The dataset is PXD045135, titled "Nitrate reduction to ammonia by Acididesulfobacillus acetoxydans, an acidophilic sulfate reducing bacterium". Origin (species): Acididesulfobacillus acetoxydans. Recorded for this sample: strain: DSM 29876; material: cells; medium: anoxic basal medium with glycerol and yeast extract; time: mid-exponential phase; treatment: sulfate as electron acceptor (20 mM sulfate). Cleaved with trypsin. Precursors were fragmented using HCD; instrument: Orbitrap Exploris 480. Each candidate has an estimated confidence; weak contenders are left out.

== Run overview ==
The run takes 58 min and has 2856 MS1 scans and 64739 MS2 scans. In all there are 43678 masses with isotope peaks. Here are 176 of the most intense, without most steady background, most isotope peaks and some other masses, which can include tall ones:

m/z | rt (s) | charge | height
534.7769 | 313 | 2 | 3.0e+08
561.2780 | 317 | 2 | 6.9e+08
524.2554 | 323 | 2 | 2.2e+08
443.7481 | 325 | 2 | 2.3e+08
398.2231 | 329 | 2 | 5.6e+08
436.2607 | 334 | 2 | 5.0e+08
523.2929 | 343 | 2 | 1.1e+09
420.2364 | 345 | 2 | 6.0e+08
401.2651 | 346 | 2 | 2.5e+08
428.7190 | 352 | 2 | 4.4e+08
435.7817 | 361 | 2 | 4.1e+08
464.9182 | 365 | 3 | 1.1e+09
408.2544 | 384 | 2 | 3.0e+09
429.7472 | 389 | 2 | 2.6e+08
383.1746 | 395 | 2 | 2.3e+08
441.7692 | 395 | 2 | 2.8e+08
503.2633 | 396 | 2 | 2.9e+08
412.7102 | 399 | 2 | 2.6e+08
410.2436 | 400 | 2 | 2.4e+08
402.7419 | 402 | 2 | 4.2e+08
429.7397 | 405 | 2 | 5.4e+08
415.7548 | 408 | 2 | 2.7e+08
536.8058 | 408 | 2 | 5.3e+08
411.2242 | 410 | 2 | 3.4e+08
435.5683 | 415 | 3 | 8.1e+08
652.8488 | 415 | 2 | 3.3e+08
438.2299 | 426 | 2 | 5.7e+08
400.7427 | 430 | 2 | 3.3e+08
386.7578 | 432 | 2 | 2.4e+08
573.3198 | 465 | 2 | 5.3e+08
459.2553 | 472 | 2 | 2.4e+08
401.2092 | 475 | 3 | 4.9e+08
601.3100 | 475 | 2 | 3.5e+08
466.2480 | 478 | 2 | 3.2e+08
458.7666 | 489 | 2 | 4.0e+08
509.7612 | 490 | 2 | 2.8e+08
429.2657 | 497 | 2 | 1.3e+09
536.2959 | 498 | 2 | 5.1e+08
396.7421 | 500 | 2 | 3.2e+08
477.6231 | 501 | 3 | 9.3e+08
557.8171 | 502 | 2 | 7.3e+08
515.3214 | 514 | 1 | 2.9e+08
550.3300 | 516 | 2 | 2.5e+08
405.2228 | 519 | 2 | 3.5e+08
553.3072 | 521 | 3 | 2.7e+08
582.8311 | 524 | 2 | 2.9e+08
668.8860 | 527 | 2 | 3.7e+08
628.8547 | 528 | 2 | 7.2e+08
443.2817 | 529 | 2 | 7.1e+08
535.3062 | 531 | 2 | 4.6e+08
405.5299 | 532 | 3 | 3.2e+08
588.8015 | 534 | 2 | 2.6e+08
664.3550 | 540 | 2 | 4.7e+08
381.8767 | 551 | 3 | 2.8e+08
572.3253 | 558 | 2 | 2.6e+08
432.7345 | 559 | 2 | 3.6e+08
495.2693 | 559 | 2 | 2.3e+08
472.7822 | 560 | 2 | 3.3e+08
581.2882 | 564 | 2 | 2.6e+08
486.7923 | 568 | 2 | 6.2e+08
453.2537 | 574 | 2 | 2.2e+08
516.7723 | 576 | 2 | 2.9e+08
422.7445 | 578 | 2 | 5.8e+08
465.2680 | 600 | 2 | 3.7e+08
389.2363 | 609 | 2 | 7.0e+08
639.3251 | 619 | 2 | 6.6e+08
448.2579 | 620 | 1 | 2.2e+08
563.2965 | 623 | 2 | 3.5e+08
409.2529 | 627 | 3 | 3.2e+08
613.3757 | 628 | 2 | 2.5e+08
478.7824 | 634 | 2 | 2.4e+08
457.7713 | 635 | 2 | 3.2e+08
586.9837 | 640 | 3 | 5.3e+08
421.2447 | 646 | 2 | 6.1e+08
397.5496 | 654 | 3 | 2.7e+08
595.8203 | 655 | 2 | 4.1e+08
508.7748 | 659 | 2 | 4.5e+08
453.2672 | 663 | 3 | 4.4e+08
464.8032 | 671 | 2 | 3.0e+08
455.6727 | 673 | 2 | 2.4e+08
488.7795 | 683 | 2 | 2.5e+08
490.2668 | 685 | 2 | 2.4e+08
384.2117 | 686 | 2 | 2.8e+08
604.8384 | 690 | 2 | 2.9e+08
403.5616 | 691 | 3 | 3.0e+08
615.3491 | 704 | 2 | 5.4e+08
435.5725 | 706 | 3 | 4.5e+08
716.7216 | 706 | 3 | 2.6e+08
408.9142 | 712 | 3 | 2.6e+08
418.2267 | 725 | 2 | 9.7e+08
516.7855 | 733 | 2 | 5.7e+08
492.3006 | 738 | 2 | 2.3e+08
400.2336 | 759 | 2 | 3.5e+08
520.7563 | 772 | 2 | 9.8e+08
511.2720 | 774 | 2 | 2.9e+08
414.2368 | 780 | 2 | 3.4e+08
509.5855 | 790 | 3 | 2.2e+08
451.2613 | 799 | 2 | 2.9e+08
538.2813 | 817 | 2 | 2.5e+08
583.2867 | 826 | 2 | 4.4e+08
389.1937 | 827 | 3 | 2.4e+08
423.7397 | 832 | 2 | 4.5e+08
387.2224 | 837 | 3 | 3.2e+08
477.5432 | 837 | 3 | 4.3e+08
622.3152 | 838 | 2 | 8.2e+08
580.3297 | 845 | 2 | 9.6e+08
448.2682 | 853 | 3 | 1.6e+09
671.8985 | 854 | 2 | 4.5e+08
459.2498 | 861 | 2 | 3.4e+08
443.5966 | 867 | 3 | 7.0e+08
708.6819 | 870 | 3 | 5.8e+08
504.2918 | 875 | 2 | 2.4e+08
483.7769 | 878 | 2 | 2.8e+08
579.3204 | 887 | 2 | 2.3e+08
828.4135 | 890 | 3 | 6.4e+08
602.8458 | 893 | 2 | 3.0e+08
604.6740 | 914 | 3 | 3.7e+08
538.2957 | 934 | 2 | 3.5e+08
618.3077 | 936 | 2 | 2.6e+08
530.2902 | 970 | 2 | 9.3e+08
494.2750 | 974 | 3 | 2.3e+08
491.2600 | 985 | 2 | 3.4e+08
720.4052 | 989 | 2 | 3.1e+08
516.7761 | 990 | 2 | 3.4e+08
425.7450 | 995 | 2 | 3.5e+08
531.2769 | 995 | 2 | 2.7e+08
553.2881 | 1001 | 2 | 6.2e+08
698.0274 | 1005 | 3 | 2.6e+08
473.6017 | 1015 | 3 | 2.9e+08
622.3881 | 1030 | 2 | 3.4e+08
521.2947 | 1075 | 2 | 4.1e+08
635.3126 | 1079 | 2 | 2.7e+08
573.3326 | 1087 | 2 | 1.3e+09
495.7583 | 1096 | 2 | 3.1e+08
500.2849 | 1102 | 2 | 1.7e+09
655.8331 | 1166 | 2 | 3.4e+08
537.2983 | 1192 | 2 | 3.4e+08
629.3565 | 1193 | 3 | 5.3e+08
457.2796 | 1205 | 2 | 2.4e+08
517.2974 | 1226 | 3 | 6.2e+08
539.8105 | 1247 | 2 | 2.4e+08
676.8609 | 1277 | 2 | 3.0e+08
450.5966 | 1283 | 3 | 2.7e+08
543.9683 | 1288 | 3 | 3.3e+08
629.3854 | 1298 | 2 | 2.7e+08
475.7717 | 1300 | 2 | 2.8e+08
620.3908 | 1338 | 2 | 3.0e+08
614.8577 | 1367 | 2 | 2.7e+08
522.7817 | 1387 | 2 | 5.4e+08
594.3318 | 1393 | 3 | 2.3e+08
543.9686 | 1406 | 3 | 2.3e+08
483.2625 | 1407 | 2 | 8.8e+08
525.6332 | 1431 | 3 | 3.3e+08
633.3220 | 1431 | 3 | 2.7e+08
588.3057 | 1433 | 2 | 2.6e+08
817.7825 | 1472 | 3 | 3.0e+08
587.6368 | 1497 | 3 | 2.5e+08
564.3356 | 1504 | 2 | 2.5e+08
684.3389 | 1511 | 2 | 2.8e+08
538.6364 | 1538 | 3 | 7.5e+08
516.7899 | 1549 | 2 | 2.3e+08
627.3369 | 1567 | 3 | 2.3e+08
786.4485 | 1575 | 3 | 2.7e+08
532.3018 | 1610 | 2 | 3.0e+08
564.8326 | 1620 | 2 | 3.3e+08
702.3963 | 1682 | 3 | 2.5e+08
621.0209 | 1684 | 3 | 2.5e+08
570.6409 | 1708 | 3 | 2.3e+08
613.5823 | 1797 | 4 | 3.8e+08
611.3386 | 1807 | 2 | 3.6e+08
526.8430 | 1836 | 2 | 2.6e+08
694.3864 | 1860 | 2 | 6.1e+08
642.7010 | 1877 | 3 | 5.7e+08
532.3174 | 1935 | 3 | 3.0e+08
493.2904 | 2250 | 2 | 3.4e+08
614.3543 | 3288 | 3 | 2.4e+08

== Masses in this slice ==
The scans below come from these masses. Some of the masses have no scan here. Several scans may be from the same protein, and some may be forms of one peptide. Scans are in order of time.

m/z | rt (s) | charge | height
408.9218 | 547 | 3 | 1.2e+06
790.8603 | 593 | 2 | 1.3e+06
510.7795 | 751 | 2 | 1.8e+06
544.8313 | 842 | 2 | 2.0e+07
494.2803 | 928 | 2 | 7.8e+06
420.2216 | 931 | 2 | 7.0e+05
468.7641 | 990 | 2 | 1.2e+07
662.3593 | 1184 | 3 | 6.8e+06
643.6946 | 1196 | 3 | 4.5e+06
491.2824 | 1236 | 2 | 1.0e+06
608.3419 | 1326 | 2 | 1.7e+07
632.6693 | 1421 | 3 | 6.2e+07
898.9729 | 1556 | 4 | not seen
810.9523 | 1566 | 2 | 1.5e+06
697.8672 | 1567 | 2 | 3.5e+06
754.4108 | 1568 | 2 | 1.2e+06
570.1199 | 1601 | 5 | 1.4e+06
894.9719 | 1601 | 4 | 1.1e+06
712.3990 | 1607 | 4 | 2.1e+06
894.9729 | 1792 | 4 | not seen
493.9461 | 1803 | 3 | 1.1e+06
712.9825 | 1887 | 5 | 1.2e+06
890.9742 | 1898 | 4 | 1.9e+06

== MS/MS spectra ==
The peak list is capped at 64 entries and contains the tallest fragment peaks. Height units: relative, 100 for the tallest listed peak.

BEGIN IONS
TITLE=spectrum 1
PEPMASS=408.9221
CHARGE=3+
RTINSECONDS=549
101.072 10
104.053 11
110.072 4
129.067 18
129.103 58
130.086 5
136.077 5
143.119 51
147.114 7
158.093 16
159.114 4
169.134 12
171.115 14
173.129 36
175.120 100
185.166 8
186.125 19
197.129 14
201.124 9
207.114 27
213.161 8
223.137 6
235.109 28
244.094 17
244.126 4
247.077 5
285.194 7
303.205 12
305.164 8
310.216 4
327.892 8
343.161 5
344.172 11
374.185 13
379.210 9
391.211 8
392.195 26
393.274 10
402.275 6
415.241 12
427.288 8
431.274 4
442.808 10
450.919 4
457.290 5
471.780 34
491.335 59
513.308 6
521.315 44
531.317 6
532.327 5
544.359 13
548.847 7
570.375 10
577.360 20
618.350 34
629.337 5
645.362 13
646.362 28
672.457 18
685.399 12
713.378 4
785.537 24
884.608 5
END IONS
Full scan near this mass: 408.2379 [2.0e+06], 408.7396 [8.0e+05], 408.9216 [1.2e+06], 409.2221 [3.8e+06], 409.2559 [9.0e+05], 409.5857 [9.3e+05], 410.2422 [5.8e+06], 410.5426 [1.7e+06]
Marked peaks:
- 491.34: y8^2+
- 129.10: y1-18
- 785.54: y6
- 577.36: y10^2+
- 129.07: b2
- 672.46: y5
- 244.09: b3
- 544.36: y4
- 101.07: a2
- 442.81: y7^2+
- 393.27: y6^2+
- 327.89: y8^3+
- 147.11: y1
- 548.85: y9^2+
- 531.32: b10-17^2+
- 884.61: y7
- 130.09: y1-17
- 431.27: y3
- 310.22: internal PVL
Suggested sequence: AGDPVLKIQRK
Confidence in the match: almost certain, 99%
Runners-up: none
Source protein: Glucose-specific phosphotransferase enzyme IIA component (DEACI_2007, A0A8S0WZY5)

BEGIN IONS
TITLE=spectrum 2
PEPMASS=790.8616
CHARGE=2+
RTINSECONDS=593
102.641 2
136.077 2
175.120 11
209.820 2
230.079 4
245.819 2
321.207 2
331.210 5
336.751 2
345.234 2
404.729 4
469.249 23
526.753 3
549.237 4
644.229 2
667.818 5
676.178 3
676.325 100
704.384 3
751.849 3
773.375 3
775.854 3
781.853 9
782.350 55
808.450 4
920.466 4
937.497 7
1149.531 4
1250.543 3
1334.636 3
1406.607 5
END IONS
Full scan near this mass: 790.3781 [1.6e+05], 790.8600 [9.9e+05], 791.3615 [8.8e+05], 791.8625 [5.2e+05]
Marked peaks:
- 676.33: y12^2+
- 782.35: precursor-17^2+
- 469.25: y8^2+
- 175.12: y1
- 781.85: precursor-18^2+
- 937.50: y8
- 331.21: y3
- 1406.61: b13
- 667.82: y12-17^2+
- 1149.53: y10-17
- 230.08: b2
- 920.47: y8-17
- 808.45: y7
- 404.73: y7^2+
- 1334.64: y12-17
- 526.75: y9^2+
- 704.38: y6-17
- 644.23: b6
Suggested sequence: NDGQNDESSFRGVR
Confidence in the match: highly likely, 90%
Runners-up: none
Source protein: Mannose-1-phosphate guanylyltransferase (DEACI_0186, A0A8S0X2X1)

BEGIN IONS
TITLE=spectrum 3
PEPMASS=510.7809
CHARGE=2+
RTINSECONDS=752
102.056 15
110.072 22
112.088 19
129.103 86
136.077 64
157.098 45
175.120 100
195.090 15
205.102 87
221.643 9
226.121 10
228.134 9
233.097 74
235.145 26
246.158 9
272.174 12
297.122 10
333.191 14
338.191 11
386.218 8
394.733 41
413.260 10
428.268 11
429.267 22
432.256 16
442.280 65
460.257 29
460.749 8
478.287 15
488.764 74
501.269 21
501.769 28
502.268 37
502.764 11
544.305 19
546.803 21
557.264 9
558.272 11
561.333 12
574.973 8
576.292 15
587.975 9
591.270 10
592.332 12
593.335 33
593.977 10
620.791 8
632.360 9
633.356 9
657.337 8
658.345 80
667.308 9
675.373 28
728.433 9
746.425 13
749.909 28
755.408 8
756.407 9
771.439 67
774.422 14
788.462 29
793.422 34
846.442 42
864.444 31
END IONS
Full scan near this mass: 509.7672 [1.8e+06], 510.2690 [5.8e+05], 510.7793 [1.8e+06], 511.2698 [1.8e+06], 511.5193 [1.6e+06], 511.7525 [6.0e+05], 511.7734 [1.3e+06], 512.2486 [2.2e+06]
Marked peaks:
- 175.12: y1
- 205.10: a2
- 658.35: y5-17
- 233.10: b2
- 771.44: y6-17
- 846.44: b7
- 394.73: y6^2+
- 502.27: precursor-17^2+
- 460.26: y7^2+
- 788.46: y6
- 675.37: y5
- 501.77: precursor-18^2+
- 544.31: y4-17
- 112.09: R-17 immonium
- 561.33: y4
- 338.19: y5^2+
- 413.26: y3-17
- 591.27: b5
- 228.13: internal IN
- 386.22: y6-17^2+
Suggested sequence: TMINMVRR
Confidence in the match: almost certain, 99%
Runners-up: none
Source protein: Imidazole glycerol phosphate synthase subunit HisF (hisF, A0A8S0Y3U1)

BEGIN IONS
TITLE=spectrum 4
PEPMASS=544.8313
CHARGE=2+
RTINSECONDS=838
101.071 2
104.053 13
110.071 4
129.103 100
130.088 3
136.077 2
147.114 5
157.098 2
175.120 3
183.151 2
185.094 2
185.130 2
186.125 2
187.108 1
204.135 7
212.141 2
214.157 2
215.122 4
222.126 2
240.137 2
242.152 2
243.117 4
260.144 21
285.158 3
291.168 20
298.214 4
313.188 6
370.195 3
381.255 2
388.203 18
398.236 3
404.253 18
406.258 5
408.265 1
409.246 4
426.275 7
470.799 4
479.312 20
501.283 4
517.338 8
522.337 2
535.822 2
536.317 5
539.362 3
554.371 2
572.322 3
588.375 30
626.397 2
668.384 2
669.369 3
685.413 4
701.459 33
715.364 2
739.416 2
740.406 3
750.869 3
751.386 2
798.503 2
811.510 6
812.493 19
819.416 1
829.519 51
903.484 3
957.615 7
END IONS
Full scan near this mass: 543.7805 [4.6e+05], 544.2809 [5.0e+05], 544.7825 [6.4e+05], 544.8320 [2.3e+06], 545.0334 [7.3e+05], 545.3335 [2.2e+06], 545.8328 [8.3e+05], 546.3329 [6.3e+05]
Marked peaks:
- 129.10: y1-18
- 829.52: y8
- 701.46: y7
- 588.38: y6
- 260.14: b2
- 479.31: y9^2+
- 291.17: y3
- 812.49: y8-17
- 388.20: b3
- 404.25: y4
- 104.05: M immonium
- 517.34: y5
- 204.14: y2
- 957.62: y9
- 426.28: internal QIAI
- 313.19: internal QIA
- 811.51: y8-18
- 536.32: precursor-17^2+
- 406.26: y8-18^2+
- 147.11: y1
- 243.12: b2-17
- 501.28: b4
- 298.21: internal IAI
- 470.80: y9-17^2+
- 685.41: b6
- 370.20: b3-18
- 572.32: b5
- 130.09: y1-17
- 186.13: y2-18
- 185.13: internal IA
- 242.15: internal QI
- 214.16: internal QI-28
- 101.07: Q immonium
- 535.82: precursor-18^2+
- 668.38: b6-17
- 187.11: y2-17
Suggested sequence: MKQIAIISGK
Confidence in the match: almost certain, 99%
Runners-up: none
Source protein: CobQ/CobB/MinD/ParA nucleotide binding domain protein (DEACI_1027, A0A8S0WM81)

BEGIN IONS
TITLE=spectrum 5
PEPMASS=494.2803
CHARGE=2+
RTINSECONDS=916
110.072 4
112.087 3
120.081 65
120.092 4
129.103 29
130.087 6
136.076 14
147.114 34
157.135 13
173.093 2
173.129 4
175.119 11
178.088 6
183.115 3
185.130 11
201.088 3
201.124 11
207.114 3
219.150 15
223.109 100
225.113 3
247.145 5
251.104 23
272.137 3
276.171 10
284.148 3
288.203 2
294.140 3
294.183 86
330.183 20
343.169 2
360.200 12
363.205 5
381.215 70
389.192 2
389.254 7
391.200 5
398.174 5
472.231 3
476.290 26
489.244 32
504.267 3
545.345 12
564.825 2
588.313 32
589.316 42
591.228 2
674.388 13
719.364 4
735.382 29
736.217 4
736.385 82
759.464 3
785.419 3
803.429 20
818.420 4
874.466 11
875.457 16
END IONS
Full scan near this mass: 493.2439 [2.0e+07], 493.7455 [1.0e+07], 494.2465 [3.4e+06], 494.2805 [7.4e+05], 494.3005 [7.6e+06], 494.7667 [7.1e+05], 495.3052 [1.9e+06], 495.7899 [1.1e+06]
Marked peaks:
- 803.43: y7
- 157.14: a2
- 674.39: y6
- 545.35: y5
- 175.12: y1
- 874.47: y8
- 185.13: b2
- 389.25: y3
- 112.09: R-17 immonium
- 785.42: y7-18
- 288.20: y2
Suggested sequence: LAEEGVTLR
Confidence in the match: highly likely, 90%
Runners-up: none
Source protein: Glucose-specific phosphotransferase enzyme IIA component (DEACI_2007, A0A8S0WZY5)
Further peaks fit a co-eluting peptide: SYFVEANR [z=2] - b2 251.10, y3 360.20, b3 398.17, y4 489.24, y5 588.31, y6 735.38

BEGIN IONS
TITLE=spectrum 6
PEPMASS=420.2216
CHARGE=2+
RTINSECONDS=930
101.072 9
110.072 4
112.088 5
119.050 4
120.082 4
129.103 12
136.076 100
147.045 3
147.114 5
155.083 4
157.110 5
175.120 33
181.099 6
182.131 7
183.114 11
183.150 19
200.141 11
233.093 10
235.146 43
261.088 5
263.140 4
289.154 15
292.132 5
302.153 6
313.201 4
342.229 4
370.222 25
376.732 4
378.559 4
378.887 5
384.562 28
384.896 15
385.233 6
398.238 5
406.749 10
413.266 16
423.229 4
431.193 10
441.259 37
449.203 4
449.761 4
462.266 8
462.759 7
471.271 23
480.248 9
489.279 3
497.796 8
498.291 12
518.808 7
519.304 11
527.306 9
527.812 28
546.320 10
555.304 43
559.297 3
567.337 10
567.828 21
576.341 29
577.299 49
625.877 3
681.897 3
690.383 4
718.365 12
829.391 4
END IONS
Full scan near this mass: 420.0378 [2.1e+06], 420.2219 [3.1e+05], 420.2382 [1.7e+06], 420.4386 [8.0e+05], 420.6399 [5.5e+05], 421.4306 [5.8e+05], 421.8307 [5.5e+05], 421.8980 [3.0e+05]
Marked peaks:
- 136.08: Y immonium
- 577.30: y5
- 235.15: a2
- 289.15: y5^2+
- 129.10: y1-18
- 431.19: internal PGFE
- 480.25: y4
- 302.15: internal PGF
- 147.11: y1
- 120.08: F immonium
- 263.14: b2
- 423.23: y3
- 559.30: y5-18
Suggested sequence: YVPGFEK
Confidence in the match: highly likely, 95%
Runners-up: none
Source protein: FAD dependent oxidoreductase (DEACI_1284, A0A8S0WX01)
Further peaks fit a co-eluting peptide: RVGGANYQVPIEVRPERR [z=5] - y1 175.12, b3 313.20, b4 370.22, b5 441.26, b6 555.30, b7 718.37

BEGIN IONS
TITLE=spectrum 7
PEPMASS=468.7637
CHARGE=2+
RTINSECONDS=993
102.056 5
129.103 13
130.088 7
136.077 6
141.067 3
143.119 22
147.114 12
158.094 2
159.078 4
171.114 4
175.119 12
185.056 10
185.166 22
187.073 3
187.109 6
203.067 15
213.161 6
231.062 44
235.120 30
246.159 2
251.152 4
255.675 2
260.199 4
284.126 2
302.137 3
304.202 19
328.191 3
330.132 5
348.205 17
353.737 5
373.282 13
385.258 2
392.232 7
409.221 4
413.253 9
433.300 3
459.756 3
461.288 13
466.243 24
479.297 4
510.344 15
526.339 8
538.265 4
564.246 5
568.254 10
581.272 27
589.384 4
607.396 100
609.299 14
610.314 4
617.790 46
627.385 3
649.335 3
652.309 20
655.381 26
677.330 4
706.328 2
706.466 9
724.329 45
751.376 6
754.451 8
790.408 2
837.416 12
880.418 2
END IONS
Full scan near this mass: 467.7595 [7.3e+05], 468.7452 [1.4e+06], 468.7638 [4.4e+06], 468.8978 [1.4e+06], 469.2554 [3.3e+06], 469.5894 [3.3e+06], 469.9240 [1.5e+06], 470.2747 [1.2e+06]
Marked peaks:
- 607.40: y5
- 231.06: b2
- 304.20: y5^2+
- 348.21: internal PHL
- 203.07: a2
- 510.34: y4
- 461.29: internal PHLL
- 129.10: y1-18
- 373.28: y3
- 147.11: y1
- 706.47: y6
- 130.09: y1-17
- 353.74: y6^2+
- 564.25: b5
- 330.13: b3
- 260.20: y2
- 677.33: b6
- 649.34: a6
- 302.14: a3
- 459.76: precursor-18^2+
- 790.41: b7
- 255.68: y4^2+
Suggested sequence: DDVPHLLK
Confidence in the match: almost certain, 99%
Runners-up: none
Source protein: Uncharacterized protein (DEACI_1604, A0A8S0WXG5)
Further peaks fit a co-eluting peptide: KGQVLEVADGYAR [z=3] - y1 175.12, y2 246.16, y3 409.22, b4 413.25, y4 466.24, b5 526.34, y5 581.27, y6 652.31, b6 655.38, y7 751.38, b7 754.45, y8 880.42

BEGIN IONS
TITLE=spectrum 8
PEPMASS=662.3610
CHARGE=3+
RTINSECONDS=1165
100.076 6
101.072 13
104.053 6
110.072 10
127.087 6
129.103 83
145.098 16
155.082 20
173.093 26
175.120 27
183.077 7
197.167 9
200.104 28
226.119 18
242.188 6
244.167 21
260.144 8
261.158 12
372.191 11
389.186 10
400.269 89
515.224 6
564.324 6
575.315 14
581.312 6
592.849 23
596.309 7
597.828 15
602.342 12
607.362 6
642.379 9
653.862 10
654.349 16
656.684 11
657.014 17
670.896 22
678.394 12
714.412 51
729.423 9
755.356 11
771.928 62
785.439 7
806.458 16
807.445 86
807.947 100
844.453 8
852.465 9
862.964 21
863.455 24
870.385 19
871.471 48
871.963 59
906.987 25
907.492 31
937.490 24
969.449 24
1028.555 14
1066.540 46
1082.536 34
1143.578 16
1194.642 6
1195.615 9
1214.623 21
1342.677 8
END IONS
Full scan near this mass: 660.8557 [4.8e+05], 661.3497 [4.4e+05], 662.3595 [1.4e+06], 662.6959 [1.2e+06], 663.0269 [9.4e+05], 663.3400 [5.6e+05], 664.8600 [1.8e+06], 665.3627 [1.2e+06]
Marked peaks:
- 807.95: y15^2+ iso1
- 400.27: y3
- 807.45: y15^2+
- 771.93: y14^2+
- 714.41: y13^2+
- 871.47: y16^2+
- 907.49: y17^2+ iso1
- 175.12: y1
- 173.09: b2
- 906.99: y17^2+
- 592.85: y10^2+
- 670.90: y12^2+
- 862.96: y16-17^2+
- 155.08: b2-18
- 226.12: b3-18
- 657.01: precursor-17^3+ iso1
- 145.10: a2
- 101.07: Q immonium
- 656.68: precursor-17^3+
- 372.19: b4
- 642.38: y11^2+
Suggested sequence: ATAQADSGVGPLFRVDPKR
Confidence in the match: almost certain, 99%
Runners-up: none
Source protein: CobQ/CobB/MinD/ParA nucleotide binding domain protein (DEACI_1027, A0A8S0WM81)
Further peaks fit a co-eluting peptide: MKEMQAYIGVR [z=2] - b2 260.14, b3 389.19, y5 607.36, y6 678.39, y7 806.46, y8 937.49, y9 1066.54, y10 1194.64

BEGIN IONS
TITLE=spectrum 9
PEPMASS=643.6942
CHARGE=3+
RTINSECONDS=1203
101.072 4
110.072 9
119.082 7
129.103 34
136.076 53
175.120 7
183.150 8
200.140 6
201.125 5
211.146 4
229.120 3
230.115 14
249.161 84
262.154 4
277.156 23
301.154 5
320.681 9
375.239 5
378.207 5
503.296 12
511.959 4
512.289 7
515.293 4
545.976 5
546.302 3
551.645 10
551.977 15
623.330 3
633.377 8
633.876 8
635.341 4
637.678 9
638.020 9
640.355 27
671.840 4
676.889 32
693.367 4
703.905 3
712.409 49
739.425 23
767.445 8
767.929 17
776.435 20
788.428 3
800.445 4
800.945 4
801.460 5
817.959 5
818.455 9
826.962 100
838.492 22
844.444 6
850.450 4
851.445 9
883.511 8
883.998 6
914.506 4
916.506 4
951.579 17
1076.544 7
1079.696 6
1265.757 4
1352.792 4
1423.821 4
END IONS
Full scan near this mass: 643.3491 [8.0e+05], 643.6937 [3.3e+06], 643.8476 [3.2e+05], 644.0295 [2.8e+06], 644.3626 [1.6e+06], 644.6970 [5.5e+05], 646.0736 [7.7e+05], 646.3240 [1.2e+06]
Marked peaks:
- 826.96: y15^2+
- 249.16: a2
- 136.08: Y immonium
- 712.41: y13^2+
- 676.89: y12^2+
- 640.36: y5
- 277.16: b2
- 739.43: y6
- 838.49: y7
- 776.44: y14^2+
- 767.93: y14-17^2+
- 951.58: y8
- 551.98: y15^3+ iso1
- 230.12: internal TQ
- 503.30: y4
- 551.65: y15^3+
- 638.02: precursor-17^3+
- 320.68: y5^2+
- 110.07: H immonium
- 818.46: y15-17^2+
- 883.51: y16^2+
- 633.88: y11^2+ iso1
- 633.38: y11^2+
- 175.12: y1
- 301.15: internal TQA
- 201.13: internal LS
- 817.96: y15-18^2+
- 375.24: y3
- 378.21: b3
- 262.15: y2
- 1423.82: y13
- 101.07: Q immonium
- 623.33: y5-17
Suggested sequence: YITQASGEKLVVHQLSR
Confidence in the match: almost certain, 99%
Runners-up: none
Source protein: Uncharacterized protein (DEACI_1604, A0A8S0WXG5)

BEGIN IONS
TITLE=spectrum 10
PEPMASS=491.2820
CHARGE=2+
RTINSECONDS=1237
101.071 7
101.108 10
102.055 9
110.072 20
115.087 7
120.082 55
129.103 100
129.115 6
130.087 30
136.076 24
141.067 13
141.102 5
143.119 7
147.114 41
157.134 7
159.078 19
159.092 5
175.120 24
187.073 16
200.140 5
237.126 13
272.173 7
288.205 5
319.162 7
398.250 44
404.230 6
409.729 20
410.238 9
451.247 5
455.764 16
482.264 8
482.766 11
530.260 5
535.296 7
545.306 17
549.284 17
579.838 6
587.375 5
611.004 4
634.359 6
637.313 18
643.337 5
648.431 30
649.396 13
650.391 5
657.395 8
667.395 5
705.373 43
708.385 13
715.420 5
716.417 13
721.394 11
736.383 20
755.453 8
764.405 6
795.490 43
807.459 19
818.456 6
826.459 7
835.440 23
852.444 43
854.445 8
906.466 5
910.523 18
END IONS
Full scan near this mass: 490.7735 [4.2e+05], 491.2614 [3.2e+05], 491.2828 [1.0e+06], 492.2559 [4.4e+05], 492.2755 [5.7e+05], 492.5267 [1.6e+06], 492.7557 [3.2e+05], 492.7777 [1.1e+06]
Marked peaks:
- 129.10: y1-18
- 120.08: F immonium
- 398.25: y6^2+
- 795.49: y6
- 147.11: y1
- 130.09: y1-17
- 648.43: y5
- 736.38: b6
- 159.08: a2
- 910.52: y7
- 637.31: b5
- 187.07: b2
- 455.76: y7^2+
- 708.39: a6
- 482.77: precursor-17^2+
- 101.11: K immonium
- 319.16: b5^2+
- 129.12: R immonium
- 451.25: internal FFR
Suggested sequence: ADFFRVVK
Confidence in the match: almost certain, 99%
Runners-up: none
Source protein: Ribosomal RNA small subunit methyltransferase A (rsmA, A0A8S0W1T8)

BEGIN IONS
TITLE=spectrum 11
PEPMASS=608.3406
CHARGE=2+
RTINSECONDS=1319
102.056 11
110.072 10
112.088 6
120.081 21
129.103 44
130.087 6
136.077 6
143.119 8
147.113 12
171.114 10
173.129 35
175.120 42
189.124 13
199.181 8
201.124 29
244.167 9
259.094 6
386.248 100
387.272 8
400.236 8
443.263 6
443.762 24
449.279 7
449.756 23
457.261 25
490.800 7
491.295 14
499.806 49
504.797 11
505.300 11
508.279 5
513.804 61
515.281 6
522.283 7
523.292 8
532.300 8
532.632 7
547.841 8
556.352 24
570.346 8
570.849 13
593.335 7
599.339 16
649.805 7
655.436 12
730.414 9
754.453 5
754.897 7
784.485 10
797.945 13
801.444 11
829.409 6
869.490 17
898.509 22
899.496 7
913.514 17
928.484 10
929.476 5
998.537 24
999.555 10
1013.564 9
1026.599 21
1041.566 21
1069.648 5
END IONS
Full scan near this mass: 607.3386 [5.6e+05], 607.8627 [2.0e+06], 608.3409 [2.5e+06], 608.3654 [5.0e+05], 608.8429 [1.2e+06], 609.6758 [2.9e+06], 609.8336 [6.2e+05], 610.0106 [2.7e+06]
Marked peaks:
- 386.25: y6^2+
- 175.12: y1
- 173.13: a2
- 201.12: b2
- 443.76: y7^2+
- 998.54: y8-17
- 1041.57: b9
- 869.49: y7-17
- 599.34: precursor-18^2+
- 102.06: E immonium
- 928.48: b8
- 1013.56: a9
- 387.27: y3
- 829.41: b7
- 112.09: R-17 immonium
- 508.28: y8^2+
Suggested sequence: SLEDVREVLR
Confidence in the match: almost certain, 99%
Runners-up: none
Source protein: Imidazole glycerol phosphate synthase subunit HisF (hisF, A0A8S0Y3U1)

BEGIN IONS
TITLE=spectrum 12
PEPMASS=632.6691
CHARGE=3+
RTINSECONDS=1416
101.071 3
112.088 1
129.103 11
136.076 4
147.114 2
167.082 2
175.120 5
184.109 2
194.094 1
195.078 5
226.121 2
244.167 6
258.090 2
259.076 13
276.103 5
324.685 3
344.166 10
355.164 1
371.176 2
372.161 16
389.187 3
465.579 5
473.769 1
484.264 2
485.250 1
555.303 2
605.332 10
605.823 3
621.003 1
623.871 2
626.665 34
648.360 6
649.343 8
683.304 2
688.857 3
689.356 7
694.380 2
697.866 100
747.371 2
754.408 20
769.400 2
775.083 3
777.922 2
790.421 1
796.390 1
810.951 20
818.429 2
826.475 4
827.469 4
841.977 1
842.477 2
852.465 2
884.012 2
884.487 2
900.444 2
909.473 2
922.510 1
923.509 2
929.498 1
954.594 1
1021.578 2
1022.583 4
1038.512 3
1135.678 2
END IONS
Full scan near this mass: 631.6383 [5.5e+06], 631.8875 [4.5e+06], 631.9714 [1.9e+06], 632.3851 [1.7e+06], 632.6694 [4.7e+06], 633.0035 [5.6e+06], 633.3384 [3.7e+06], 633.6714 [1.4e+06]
Marked peaks:
- 697.87: y12^2+
- 626.67: precursor-18^3+
- 810.95: y14^2+
- 754.41: y13^2+
- 372.16: b3-17
- 259.08: b2-17
- 649.34: y11^2+
- 689.36: y12-17^2+
- 648.36: y5
- 276.10: b2
- 175.12: y1
- 136.08: Y immonium
- 605.82: y10^2+
- 688.86: y12-18^2+
- 389.19: b3
- 101.07: a1
- 324.69: y5^2+
- 769.40: b7-18
- 258.09: b2-18
- 371.18: b3-18
- 484.26: b4-18
- 555.30: y9^2+
- 485.25: b4-17
- 473.77: y8^2+
- 929.50: y8-17
- 112.09: R-17 immonium
Suggested sequence: QM[+15.9949]ILPSTYGQIPGYRR
Confidence in the match: almost certain, 99%
Runners-up: none
Source protein: Uncharacterized protein (DEACI_1604, A0A8S0WXG5)

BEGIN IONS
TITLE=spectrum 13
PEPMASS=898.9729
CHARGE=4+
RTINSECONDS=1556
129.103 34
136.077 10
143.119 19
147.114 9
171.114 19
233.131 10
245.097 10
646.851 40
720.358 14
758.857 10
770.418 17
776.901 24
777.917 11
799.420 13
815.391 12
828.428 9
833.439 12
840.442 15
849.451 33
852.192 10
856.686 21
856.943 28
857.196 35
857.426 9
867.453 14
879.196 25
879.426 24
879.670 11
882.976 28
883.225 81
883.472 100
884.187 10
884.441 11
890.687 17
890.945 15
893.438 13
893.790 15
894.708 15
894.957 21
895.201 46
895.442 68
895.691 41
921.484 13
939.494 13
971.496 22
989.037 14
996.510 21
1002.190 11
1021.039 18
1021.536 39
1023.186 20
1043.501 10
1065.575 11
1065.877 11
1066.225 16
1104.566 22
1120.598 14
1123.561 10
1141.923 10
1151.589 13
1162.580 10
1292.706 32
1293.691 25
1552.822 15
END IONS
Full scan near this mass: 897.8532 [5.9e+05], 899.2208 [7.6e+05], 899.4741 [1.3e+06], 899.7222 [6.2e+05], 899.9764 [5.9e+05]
Marked peaks:
- 883.47: precursor-64^4+ iso2
- 883.23: precursor-64^4+ iso1
- 895.20: precursor-17^4+ iso2
- 646.85: y12^2+
- 1021.54: b18^2+ iso1
- 129.10: y1-18
- 849.45: b15^2+
- 1292.71: y12
- 882.98: precursor-64^4+
- 776.90: y14^2+
- 971.50: b17^2+
- 1104.57: y20-17^2+
- 894.96: precursor-17^4+ iso1
- 996.51: y9
- 143.12: a2
- 171.11: b2
- 1021.04: b18^2+
- 840.44: b15-18^2+
- 890.95: y16-18^2+
- 894.71: precursor-17^4+
- 1552.82: y14
- 720.36: y7
- 939.49: y17-18^2+
- 833.44: y8
- 1065.58: y28^3+
- 136.08: Y immonium
- 147.11: y1
- 857.43: b8-17
Suggested sequence: AVLDKM[+15.9949]EAQLRPVETPM[+15.9949]VPYPAKYITQASGEK
Confidence in the match: highly likely, 90%
Runners-up: none
Source protein: Uncharacterized protein (DEACI_1604, A0A8S0WXG5)

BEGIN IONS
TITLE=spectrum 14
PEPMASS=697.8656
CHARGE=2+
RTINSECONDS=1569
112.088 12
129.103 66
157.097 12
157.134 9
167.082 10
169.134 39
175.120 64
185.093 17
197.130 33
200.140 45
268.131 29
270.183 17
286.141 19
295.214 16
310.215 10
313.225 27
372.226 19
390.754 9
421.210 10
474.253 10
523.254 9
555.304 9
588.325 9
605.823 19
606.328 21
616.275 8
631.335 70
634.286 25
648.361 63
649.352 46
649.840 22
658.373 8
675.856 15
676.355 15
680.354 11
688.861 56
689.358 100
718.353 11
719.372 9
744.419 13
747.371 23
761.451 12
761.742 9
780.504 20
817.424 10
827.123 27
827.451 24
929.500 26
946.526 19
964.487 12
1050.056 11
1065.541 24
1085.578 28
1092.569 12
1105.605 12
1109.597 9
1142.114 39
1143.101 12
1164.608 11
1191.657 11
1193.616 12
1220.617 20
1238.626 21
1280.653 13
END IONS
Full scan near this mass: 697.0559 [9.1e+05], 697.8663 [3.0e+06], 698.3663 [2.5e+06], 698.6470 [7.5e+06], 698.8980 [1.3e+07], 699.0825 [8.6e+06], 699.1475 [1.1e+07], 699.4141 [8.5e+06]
Against scan 12, this peptide measures about 501.27 Da lighter. Shared peaks include that scan's y1, y5, y9^2+ and y10^2+.
Marked peaks:
- 689.36: precursor-17^2+
- 631.34: y5-17
- 175.12: y1
- 648.36: y5
- 688.86: precursor-18^2+
- 268.13: b3-18
- 929.50: y8-17
- 634.29: b6
- 747.37: b7
- 606.33: y10^2+ iso1
- 1220.62: b11
- 605.82: y10^2+
- 946.53: y8
- 286.14: b3
- 185.09: b2
- 1280.65: y11-17
- 744.42: y6-17
- 1092.57: y9-17
- 1193.62: y10-17
- 112.09: R-17 immonium
- 761.45: y6
- 157.10: a2
- 167.08: b2-18
- 555.30: y9^2+
- 719.37: a7
- 1109.60: y9
- 616.28: b6-18
Suggested sequence: PSTYGQIPGYRR
Confidence in the match: almost certain, 99%
Runners-up: none
Source protein: Uncharacterized protein (DEACI_1604, A0A8S0WXG5)

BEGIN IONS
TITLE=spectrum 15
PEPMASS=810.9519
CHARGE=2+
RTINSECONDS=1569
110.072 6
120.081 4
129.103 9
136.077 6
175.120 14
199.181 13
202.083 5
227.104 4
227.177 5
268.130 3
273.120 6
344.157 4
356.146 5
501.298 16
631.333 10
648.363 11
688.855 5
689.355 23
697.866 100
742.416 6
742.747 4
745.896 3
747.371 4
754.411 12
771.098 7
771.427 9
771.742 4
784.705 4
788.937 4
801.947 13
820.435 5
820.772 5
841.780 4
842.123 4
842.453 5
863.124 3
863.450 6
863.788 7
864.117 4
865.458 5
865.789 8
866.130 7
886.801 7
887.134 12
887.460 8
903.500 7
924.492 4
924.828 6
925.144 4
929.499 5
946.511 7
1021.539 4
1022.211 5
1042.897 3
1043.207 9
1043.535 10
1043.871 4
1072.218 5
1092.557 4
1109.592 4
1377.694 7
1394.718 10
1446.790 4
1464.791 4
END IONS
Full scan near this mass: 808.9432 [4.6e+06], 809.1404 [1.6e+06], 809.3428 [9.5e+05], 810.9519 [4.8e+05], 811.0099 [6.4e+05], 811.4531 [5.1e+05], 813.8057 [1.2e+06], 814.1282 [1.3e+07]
Compared with scan 14, the neutral mass is about 226.17 Da heavier. The two peak together, so the shorter may have broken off the longer in the ion source. Shared peaks include scan 14's y1, y5 and y9. Moved by the same mass: that scan's b11 to 1446.79 (b13 here).
Marked peaks:
- 697.87: y12^2+
- 689.36: y12-17^2+
- 175.12: y1
- 801.95: precursor-18^2+
- 199.18: a2
- 754.41: y13^2+
- 648.36: y5
- 631.33: y5-17
- 1394.72: y12
- 1377.69: y12-17
- 136.08: Y immonium
- 929.50: y8-17
- 227.18: b2
- 842.45: b8-18
- 688.86: y12-18^2+
- 1092.56: y9-17
- 1446.79: b13
- 1109.59: y9
- 745.90: y13-17^2+
Suggested sequence: ILPSTYGQIPGYRR
Confidence in the match: highly likely, 90%
Runners-up: none
Source protein: Uncharacterized protein (DEACI_1604, A0A8S0WXG5)

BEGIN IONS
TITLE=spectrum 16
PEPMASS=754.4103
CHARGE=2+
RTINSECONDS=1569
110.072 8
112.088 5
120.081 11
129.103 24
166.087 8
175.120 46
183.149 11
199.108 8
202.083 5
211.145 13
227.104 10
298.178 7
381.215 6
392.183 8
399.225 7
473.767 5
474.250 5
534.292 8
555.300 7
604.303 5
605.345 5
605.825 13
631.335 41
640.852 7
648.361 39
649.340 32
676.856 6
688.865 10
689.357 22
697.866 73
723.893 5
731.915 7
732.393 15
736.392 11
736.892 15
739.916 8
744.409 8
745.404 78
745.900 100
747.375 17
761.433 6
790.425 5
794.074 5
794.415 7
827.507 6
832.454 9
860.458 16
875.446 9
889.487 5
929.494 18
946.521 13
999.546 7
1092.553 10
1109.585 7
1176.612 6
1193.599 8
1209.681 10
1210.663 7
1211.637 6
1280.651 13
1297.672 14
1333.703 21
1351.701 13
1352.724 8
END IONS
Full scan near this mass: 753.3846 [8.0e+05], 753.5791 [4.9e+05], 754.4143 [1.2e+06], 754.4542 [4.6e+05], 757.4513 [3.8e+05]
Relative to scan 15, the neutral mass is about 113.08 Da lighter. Recurring here: that scan's y1, y5, y9 and y12^2+. Moved by the same mass: scan 15's b13 to 1333.70 (b12 here).
Marked peaks:
- 745.90: precursor-17^2+
- 745.40: precursor-18^2+
- 697.87: y12^2+
- 175.12: y1
- 631.34: y5-17
- 648.36: y5
- 649.34: y11^2+
- 689.36: y12-17^2+
- 1333.70: b12
- 929.49: y8-17
- 747.38: b7
- 860.46: b8
- 1297.67: y11
- 1280.65: y11-17
- 946.52: y8
- 605.83: y10^2+
- 211.15: b2
- 183.15: a2
- 688.87: y12-18^2+
- 1109.59: y9
- 555.30: y9^2+
- 298.18: b3
- 399.23: b4
- 381.22: b4-18
- 112.09: R-17 immonium
- 473.77: y8^2+
- 474.25: internal PGYR
Suggested sequence: LPSTYGQIPGYRR
Confidence in the match: almost certain, 99%
Runners-up: none
Source protein: Uncharacterized protein (DEACI_1604, A0A8S0WXG5)

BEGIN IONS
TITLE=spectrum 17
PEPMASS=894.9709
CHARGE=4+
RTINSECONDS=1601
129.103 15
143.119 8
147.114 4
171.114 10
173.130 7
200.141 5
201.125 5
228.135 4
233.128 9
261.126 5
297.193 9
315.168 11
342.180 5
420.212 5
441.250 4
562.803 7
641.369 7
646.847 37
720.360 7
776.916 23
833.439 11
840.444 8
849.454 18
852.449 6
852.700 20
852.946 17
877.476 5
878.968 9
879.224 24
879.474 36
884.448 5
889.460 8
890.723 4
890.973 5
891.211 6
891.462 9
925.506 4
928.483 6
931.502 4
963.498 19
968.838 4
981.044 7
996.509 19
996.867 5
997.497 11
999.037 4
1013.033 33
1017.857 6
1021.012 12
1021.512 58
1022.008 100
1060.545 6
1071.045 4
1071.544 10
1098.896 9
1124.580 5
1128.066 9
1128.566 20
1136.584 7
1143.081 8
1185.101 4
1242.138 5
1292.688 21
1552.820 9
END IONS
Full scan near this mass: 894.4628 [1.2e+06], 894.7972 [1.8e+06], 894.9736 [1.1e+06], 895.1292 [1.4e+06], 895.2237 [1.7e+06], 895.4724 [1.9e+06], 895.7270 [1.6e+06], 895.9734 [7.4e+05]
Against scan 13, this peptide measures about 16.01 Da lighter. Recurring here: scan 13's y1, y7, y8, y9, y12, y12^2+, y14 and y14^2+. Moved by the same mass, divided by the ion's charge: that scan's b17^2+ to 963.50, b18^2+ to 1013.03.
Marked peaks:
- 646.85: y12^2+
- 879.47: precursor-64^4+ iso2
- 1013.03: b18^2+
- 879.22: precursor-64^4+ iso1
- 776.92: y14^2+
- 1292.69: y12
- 852.70: y30^4+ iso1
- 963.50: b17^2+
- 996.51: y9
- 849.45: b15^2+
- 852.95: y30^4+ iso2
- 129.10: y1-18
- 315.17: y3-18
- 833.44: y8
- 171.11: b2
- 878.97: precursor-64^4+
- 297.19: internal PAK
- 1552.82: y14
- 1143.08: b20^2+
- 889.46: b16-17^2+
- 840.44: b15-18^2+
- 143.12: a2
- 562.80: y10^2+
- 720.36: y7
- 852.45: y30^4+
- 420.21: y4
- 890.97: precursor-17^4+ iso1
- 1124.58: y10
- 931.50: y17-18^2+
- 147.11: y1
- 890.72: precursor-17^4+
- 925.51: y25^3+
Suggested sequence: AVLDKM[+15.9949]EAQLRPVETPMVPYPAKYITQASGEK
Confidence in the match: highly likely, 85%
Runners-up: something else (less likely, 15%)
Source protein: Uncharacterized protein (DEACI_1604, A0A8S0WXG5)

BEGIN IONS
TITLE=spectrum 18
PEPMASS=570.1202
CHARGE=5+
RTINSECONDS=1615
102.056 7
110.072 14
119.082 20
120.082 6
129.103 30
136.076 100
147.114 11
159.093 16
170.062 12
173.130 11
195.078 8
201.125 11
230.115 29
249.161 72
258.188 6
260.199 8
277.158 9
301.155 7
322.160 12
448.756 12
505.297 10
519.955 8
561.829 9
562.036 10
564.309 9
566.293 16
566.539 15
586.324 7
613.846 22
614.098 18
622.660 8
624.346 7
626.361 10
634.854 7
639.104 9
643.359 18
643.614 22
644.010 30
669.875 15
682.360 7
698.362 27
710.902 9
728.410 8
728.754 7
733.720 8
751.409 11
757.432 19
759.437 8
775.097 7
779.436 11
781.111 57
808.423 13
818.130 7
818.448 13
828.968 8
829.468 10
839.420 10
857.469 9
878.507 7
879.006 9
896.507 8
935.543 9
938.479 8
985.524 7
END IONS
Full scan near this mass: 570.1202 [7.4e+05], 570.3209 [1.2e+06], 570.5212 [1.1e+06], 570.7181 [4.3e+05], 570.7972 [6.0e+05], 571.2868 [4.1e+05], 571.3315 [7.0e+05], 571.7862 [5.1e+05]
Compared with scan 9, this peptide measures about 917.50 Da heavier. Recurring here: that scan's b2. Moved by the same mass, divided by the ion's charge: scan 9's y5^2+ to 779.44 (y13^2+ here), y15^3+ to 857.47 (y23^3+ here).
Marked peaks:
- 136.08: Y immonium
- 249.16: a2
- 781.11: y21^3+
- 129.10: y1-18
- 757.43: y20^3+
- 110.07: H immonium
- 147.11: y1
- 779.44: y13^2+
- 829.47: y14^2+ iso1
- 710.90: y12^2+
- 277.16: b2
- 857.47: y23^3+
- 879.01: y15^2+ iso1
- 260.20: y2
- 828.97: y14^2+
- 728.41: y19^3+
- 519.96: y13^3+
- 102.06: E immonium
- 878.51: y15^2+
- 301.16: internal TQA
Suggested sequence: YITQASGEKLVVHQLSRDDVPHLLK
Confidence in the match: highly likely, 90%
Runners-up: none
Source protein: Uncharacterized protein (DEACI_1604, A0A8S0WXG5)

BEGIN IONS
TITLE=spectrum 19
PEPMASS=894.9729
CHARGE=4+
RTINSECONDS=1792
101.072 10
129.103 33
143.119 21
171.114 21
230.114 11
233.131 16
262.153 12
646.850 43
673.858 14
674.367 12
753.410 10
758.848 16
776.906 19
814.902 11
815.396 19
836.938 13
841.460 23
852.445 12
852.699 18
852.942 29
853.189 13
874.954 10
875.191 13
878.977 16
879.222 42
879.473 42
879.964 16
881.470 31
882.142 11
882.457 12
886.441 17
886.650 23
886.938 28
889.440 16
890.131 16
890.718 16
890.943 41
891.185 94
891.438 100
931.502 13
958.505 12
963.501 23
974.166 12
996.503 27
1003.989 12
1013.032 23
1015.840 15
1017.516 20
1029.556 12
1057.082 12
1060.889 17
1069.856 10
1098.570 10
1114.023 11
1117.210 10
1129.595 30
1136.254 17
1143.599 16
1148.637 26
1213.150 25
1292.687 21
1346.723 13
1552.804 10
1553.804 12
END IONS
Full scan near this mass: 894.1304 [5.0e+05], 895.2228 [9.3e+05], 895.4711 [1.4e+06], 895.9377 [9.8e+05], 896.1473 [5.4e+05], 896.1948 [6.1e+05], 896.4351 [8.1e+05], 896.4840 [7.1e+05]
Same precursor as scan 17, but 3 min later. A modification may sit on another residue here, which would move the fragments between the two sites. Shared peaks include that scan's b17^2+, b18^2+, y9, y12, y12^2+, y14, y14^2+ and y30^4+.
Marked peaks:
- 891.44: y16-17^2+
- 646.85: y12^2+
- 129.10: y1-18
- 881.47: b16-17^2+
- 852.94: y30^4+ iso2
- 996.50: y9
- 841.46: b15^2+
- 963.50: b17^2+
- 1013.03: b18^2+
- 1292.69: y12
- 171.11: b2
- 143.12: a2
- 1017.52: y27^3+
- 776.91: y14^2+
- 852.70: y30^4+ iso1
- 1136.25: y30^3+
- 890.72: precursor-17^4+
- 853.19: y30^4+ iso3
- 1553.80: y14 iso1
- 852.45: y30^4+
- 101.07: Q immonium
- 1552.80: y14
- 1098.57: y29^3+
Suggested sequence: AVLDKMEAQLRPVETPM[+15.9949]VPYPAKYITQASGEK
Confidence in the match: more likely than not, 65%
Runners-up: AVLDKM[+15.9949]EAQLRPVETPMVPYPAKYITQASGEK (less likely, 25%)
Localization is not certain.
Source protein: Uncharacterized protein (DEACI_1604, A0A8S0WXG5)

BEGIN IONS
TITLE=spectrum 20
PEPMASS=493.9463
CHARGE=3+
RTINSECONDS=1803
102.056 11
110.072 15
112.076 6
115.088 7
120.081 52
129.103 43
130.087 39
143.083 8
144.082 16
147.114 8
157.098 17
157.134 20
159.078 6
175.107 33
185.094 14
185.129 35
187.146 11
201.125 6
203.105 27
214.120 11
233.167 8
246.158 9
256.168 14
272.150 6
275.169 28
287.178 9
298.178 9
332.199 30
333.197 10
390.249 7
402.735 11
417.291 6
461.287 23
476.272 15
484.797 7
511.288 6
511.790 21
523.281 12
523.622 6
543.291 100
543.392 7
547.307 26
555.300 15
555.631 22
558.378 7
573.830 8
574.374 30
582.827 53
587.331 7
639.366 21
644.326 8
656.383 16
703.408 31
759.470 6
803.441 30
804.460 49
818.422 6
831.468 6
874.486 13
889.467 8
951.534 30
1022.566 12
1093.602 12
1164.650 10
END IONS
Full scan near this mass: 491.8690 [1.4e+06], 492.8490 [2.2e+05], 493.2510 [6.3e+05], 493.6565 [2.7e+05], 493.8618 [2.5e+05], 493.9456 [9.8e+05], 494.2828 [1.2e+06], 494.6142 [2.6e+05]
Marked peaks:
- 582.83: y11^2+
- 120.08: F immonium
- 804.46: y7
- 129.10: y1-18
- 130.09: y1-17
- 185.13: internal IA
- 175.11: a2
- 703.41: y6
- 951.53: y8
- 574.37: y5
- 203.11: b2
- 547.31: y10^2+
- 461.29: y4
- 639.37: y12^2+
- 511.79: y9^2+
- 157.13: internal IA-28
- 476.27: y8^2+
- 185.09: b2-18
- 256.17: internal IAA
- 1093.60: y10
- 1022.57: y9
- 402.74: y7^2+
- 214.12: internal AAA
- 102.06: E immonium
- 1164.65: y11
- 298.18: b3-18
- 143.08: internal AA
- 573.83: y11-18^2+
- 147.11: y1
- 115.09: internal AA-28
- 390.25: y3
- 511.29: b6-18
- 159.08: internal AS
Suggested sequence: TTIAAAFTELASRK
Confidence in the match: almost certain, 99%
Runners-up: none
Source protein: CobQ/CobB/MinD/ParA nucleotide binding domain protein (DEACI_1027, A0A8S0WM81)

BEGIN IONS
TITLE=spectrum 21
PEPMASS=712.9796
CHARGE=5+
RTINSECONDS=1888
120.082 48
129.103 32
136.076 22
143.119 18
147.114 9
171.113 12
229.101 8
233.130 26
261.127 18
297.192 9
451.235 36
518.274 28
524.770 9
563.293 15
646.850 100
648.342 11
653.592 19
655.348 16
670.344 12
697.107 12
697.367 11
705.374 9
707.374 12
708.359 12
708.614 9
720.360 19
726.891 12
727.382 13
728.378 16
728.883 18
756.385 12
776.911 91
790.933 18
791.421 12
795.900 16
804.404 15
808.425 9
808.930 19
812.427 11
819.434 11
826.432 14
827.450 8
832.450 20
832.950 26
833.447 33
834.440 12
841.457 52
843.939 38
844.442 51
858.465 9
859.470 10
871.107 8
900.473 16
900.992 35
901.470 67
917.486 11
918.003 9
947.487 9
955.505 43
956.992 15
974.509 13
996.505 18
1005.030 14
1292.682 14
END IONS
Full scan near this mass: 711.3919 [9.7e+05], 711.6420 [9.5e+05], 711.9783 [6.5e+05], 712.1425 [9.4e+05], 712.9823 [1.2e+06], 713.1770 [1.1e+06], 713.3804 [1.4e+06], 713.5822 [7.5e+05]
Against scan 17, the neutral mass is about 15.99 Da lighter. Shared peaks include that scan's b2, y1, y7, y8, y9, y12, y12^2+ and y14^2+. Moved by the same mass, divided by the ion's charge: scan 17's b15^2+ to 841.46, b17^2+ to 955.51, b18^2+ to 1005.03.
Marked peaks:
- 646.85: y12^2+
- 776.91: y14^2+
- 841.46: b15^2+
- 955.51: b17^2+
- 833.45: y8
- 129.10: y1-18
- 518.27: y14^3+
- 233.13: internal PY-28
- 832.95: b15-17^2+
- 136.08: Y immonium
- 832.45: b15-18^2+
- 720.36: y7
- 143.12: a2
- 261.13: internal PY
- 790.93: b14^2+
- 996.51: y9
- 728.88: y13^2+ iso1
- 728.38: y13^2+
- 1005.03: b18^2+
- 1292.68: y12
- 826.43: y15^2+
- 171.11: b2
- 147.11: y1
- 297.19: internal PAK
- 229.10: internal PM
Suggested sequence: AVLDKMEAQLRPVETPMVPYPAKYITQASGEK
Confidence in the match: highly likely, 90%
Runners-up: none
Source protein: Uncharacterized protein (DEACI_1604, A0A8S0WXG5)

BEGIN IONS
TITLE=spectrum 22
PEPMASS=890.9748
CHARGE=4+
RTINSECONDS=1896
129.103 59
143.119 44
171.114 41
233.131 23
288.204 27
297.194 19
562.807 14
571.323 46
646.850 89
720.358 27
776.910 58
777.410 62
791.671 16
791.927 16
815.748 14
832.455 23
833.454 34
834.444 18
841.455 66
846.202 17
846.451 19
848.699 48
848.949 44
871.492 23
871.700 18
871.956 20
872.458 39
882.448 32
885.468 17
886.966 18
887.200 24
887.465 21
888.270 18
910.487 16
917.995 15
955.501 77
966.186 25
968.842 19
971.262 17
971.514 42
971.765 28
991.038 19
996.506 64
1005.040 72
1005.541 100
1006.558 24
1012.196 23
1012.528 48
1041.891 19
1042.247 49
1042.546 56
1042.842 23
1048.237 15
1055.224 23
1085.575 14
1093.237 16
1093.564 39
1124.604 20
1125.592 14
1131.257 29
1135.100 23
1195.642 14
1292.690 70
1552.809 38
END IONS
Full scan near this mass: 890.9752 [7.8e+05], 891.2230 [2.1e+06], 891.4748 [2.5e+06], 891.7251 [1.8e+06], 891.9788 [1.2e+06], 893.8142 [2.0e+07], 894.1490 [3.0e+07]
Same neutral mass as scan 21, in a different charge state and at about the same time. Shared peaks include that scan's b15^2+, b17^2+, b18^2+, y7, y9, y12, y12^2+ and y14^2+.
Marked peaks:
- 1005.54: b18^2+ iso1
- 646.85: y12^2+
- 955.50: b17^2+
- 1005.04: b18^2+
- 1292.69: y12
- 841.46: b15^2+
- 996.51: y9
- 777.41: y14^2+ iso1
- 129.10: y1-18
- 776.91: y14^2+
- 1012.53: y27^3+ iso1
- 143.12: a2
- 171.11: b2
- 1093.56: y29^3+ iso1
- 1552.81: y14
- 720.36: y7
- 832.46: b15-18^2+
- 1135.10: b20^2+
- 1012.20: y27^3+
- 1124.60: y10
- 297.19: internal PAK
- 1093.24: y29^3+
- 562.81: y10^2+
- 1195.64: y11
Suggested sequence: AVLDKMEAQLRPVETPMVPYPAKYITQASGEK
Confidence in the match: highly likely, 90%
Runners-up: none
Source protein: Uncharacterized protein (DEACI_1604, A0A8S0WXG5)

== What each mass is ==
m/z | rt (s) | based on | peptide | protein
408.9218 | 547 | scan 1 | AGDPVLKIQRK | Glucose-specific phosphotransferase enzyme IIA component (A0A8S0WZY5)
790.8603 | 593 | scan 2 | NDGQNDESSFRGVR | Mannose-1-phosphate guanylyltransferase (A0A8S0X2X1)
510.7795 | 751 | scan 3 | TMINMVRR | hisF
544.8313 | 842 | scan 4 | MKQIAIISGK | CobQ/CobB/MinD/ParA nucleotide binding domain protein (A0A8S0WM81)
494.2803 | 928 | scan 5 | LAEEGVTLR | Glucose-specific phosphotransferase enzyme IIA component (A0A8S0WZY5)
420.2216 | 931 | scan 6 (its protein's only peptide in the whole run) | YVPGFEK | FAD dependent oxidoreductase (A0A8S0WX01) (rests on one peptide)
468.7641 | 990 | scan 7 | DDVPHLLK | Uncharacterized protein (A0A8S0WXG5)
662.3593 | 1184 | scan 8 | ATAQADSGVGPLFRVDPKR | CobQ/CobB/MinD/ParA nucleotide binding domain protein (A0A8S0WM81)
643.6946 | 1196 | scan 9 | YITQASGEKLVVHQLSR | Uncharacterized protein (A0A8S0WXG5)
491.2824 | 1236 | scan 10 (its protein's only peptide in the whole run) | ADFFRVVK | rsmA (rests on one peptide)
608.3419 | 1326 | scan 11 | SLEDVREVLR | hisF
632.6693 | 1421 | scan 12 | QM[+15.9949]ILPSTYGQIPGYRR | Uncharacterized protein (A0A8S0WXG5)
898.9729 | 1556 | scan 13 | AVLDKM[+15.9949]EAQLRPVETPM[+15.9949]VPYPAKYITQASGEK | Uncharacterized protein (A0A8S0WXG5)
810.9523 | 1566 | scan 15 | ILPSTYGQIPGYRR | Uncharacterized protein (A0A8S0WXG5)
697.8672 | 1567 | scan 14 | PSTYGQIPGYRR | Uncharacterized protein (A0A8S0WXG5)
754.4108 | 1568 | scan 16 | LPSTYGQIPGYRR | Uncharacterized protein (A0A8S0WXG5)
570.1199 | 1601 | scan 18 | YITQASGEKLVVHQLSRDDVPHLLK | Uncharacterized protein (A0A8S0WXG5)
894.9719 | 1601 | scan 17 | AVLDKM[+15.9949]EAQLRPVETPMVPYPAKYITQASGEK | Uncharacterized protein (A0A8S0WXG5)
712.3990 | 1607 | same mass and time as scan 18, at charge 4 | YITQASGEKLVVHQLSRDDVPHLLK | Uncharacterized protein (A0A8S0WXG5)
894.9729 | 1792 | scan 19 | AVLDKMEAQLRPVETPM[+15.9949]VPYPAKYITQASGEK (site uncertain) | Uncharacterized protein (A0A8S0WXG5)
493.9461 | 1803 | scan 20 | TTIAAAFTELASRK | CobQ/CobB/MinD/ParA nucleotide binding domain protein (A0A8S0WM81)
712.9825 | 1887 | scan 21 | AVLDKMEAQLRPVETPMVPYPAKYITQASGEK | Uncharacterized protein (A0A8S0WXG5)
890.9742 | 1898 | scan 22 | AVLDKMEAQLRPVETPMVPYPAKYITQASGEK | Uncharacterized protein (A0A8S0WXG5)

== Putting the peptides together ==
- Scans 1 and 5: 2 peptides of Glucose-specific phosphotransferase enzyme IIA component (DEACI_2007, A0A8S0WZY5). These scans cover residues 95-114 of its 159 residues.
- Scans 3 and 11: 2 peptides of Imidazole glycerol phosphate synthase subunit HisF (hisF, A0A8S0Y3U1). These scans cover residues 61-68 and 85-94 of its 258 residues.
- Scans 4, 8 and 20: 3 peptides of CobQ/CobB/MinD/ParA nucleotide binding domain protein (DEACI_1027, A0A8S0WM81). These scans cover residues 1-10, 16-29 and 114-132 of its 324 residues.
- Scans 7, 9, 12, 13, 14, 15, 16, 17, 18, 19, 21 and 22: 8 peptides of Uncharacterized protein (DEACI_1604, A0A8S0WXG5). These scans cover residues 2-49 and 210-225 of its 227 residues.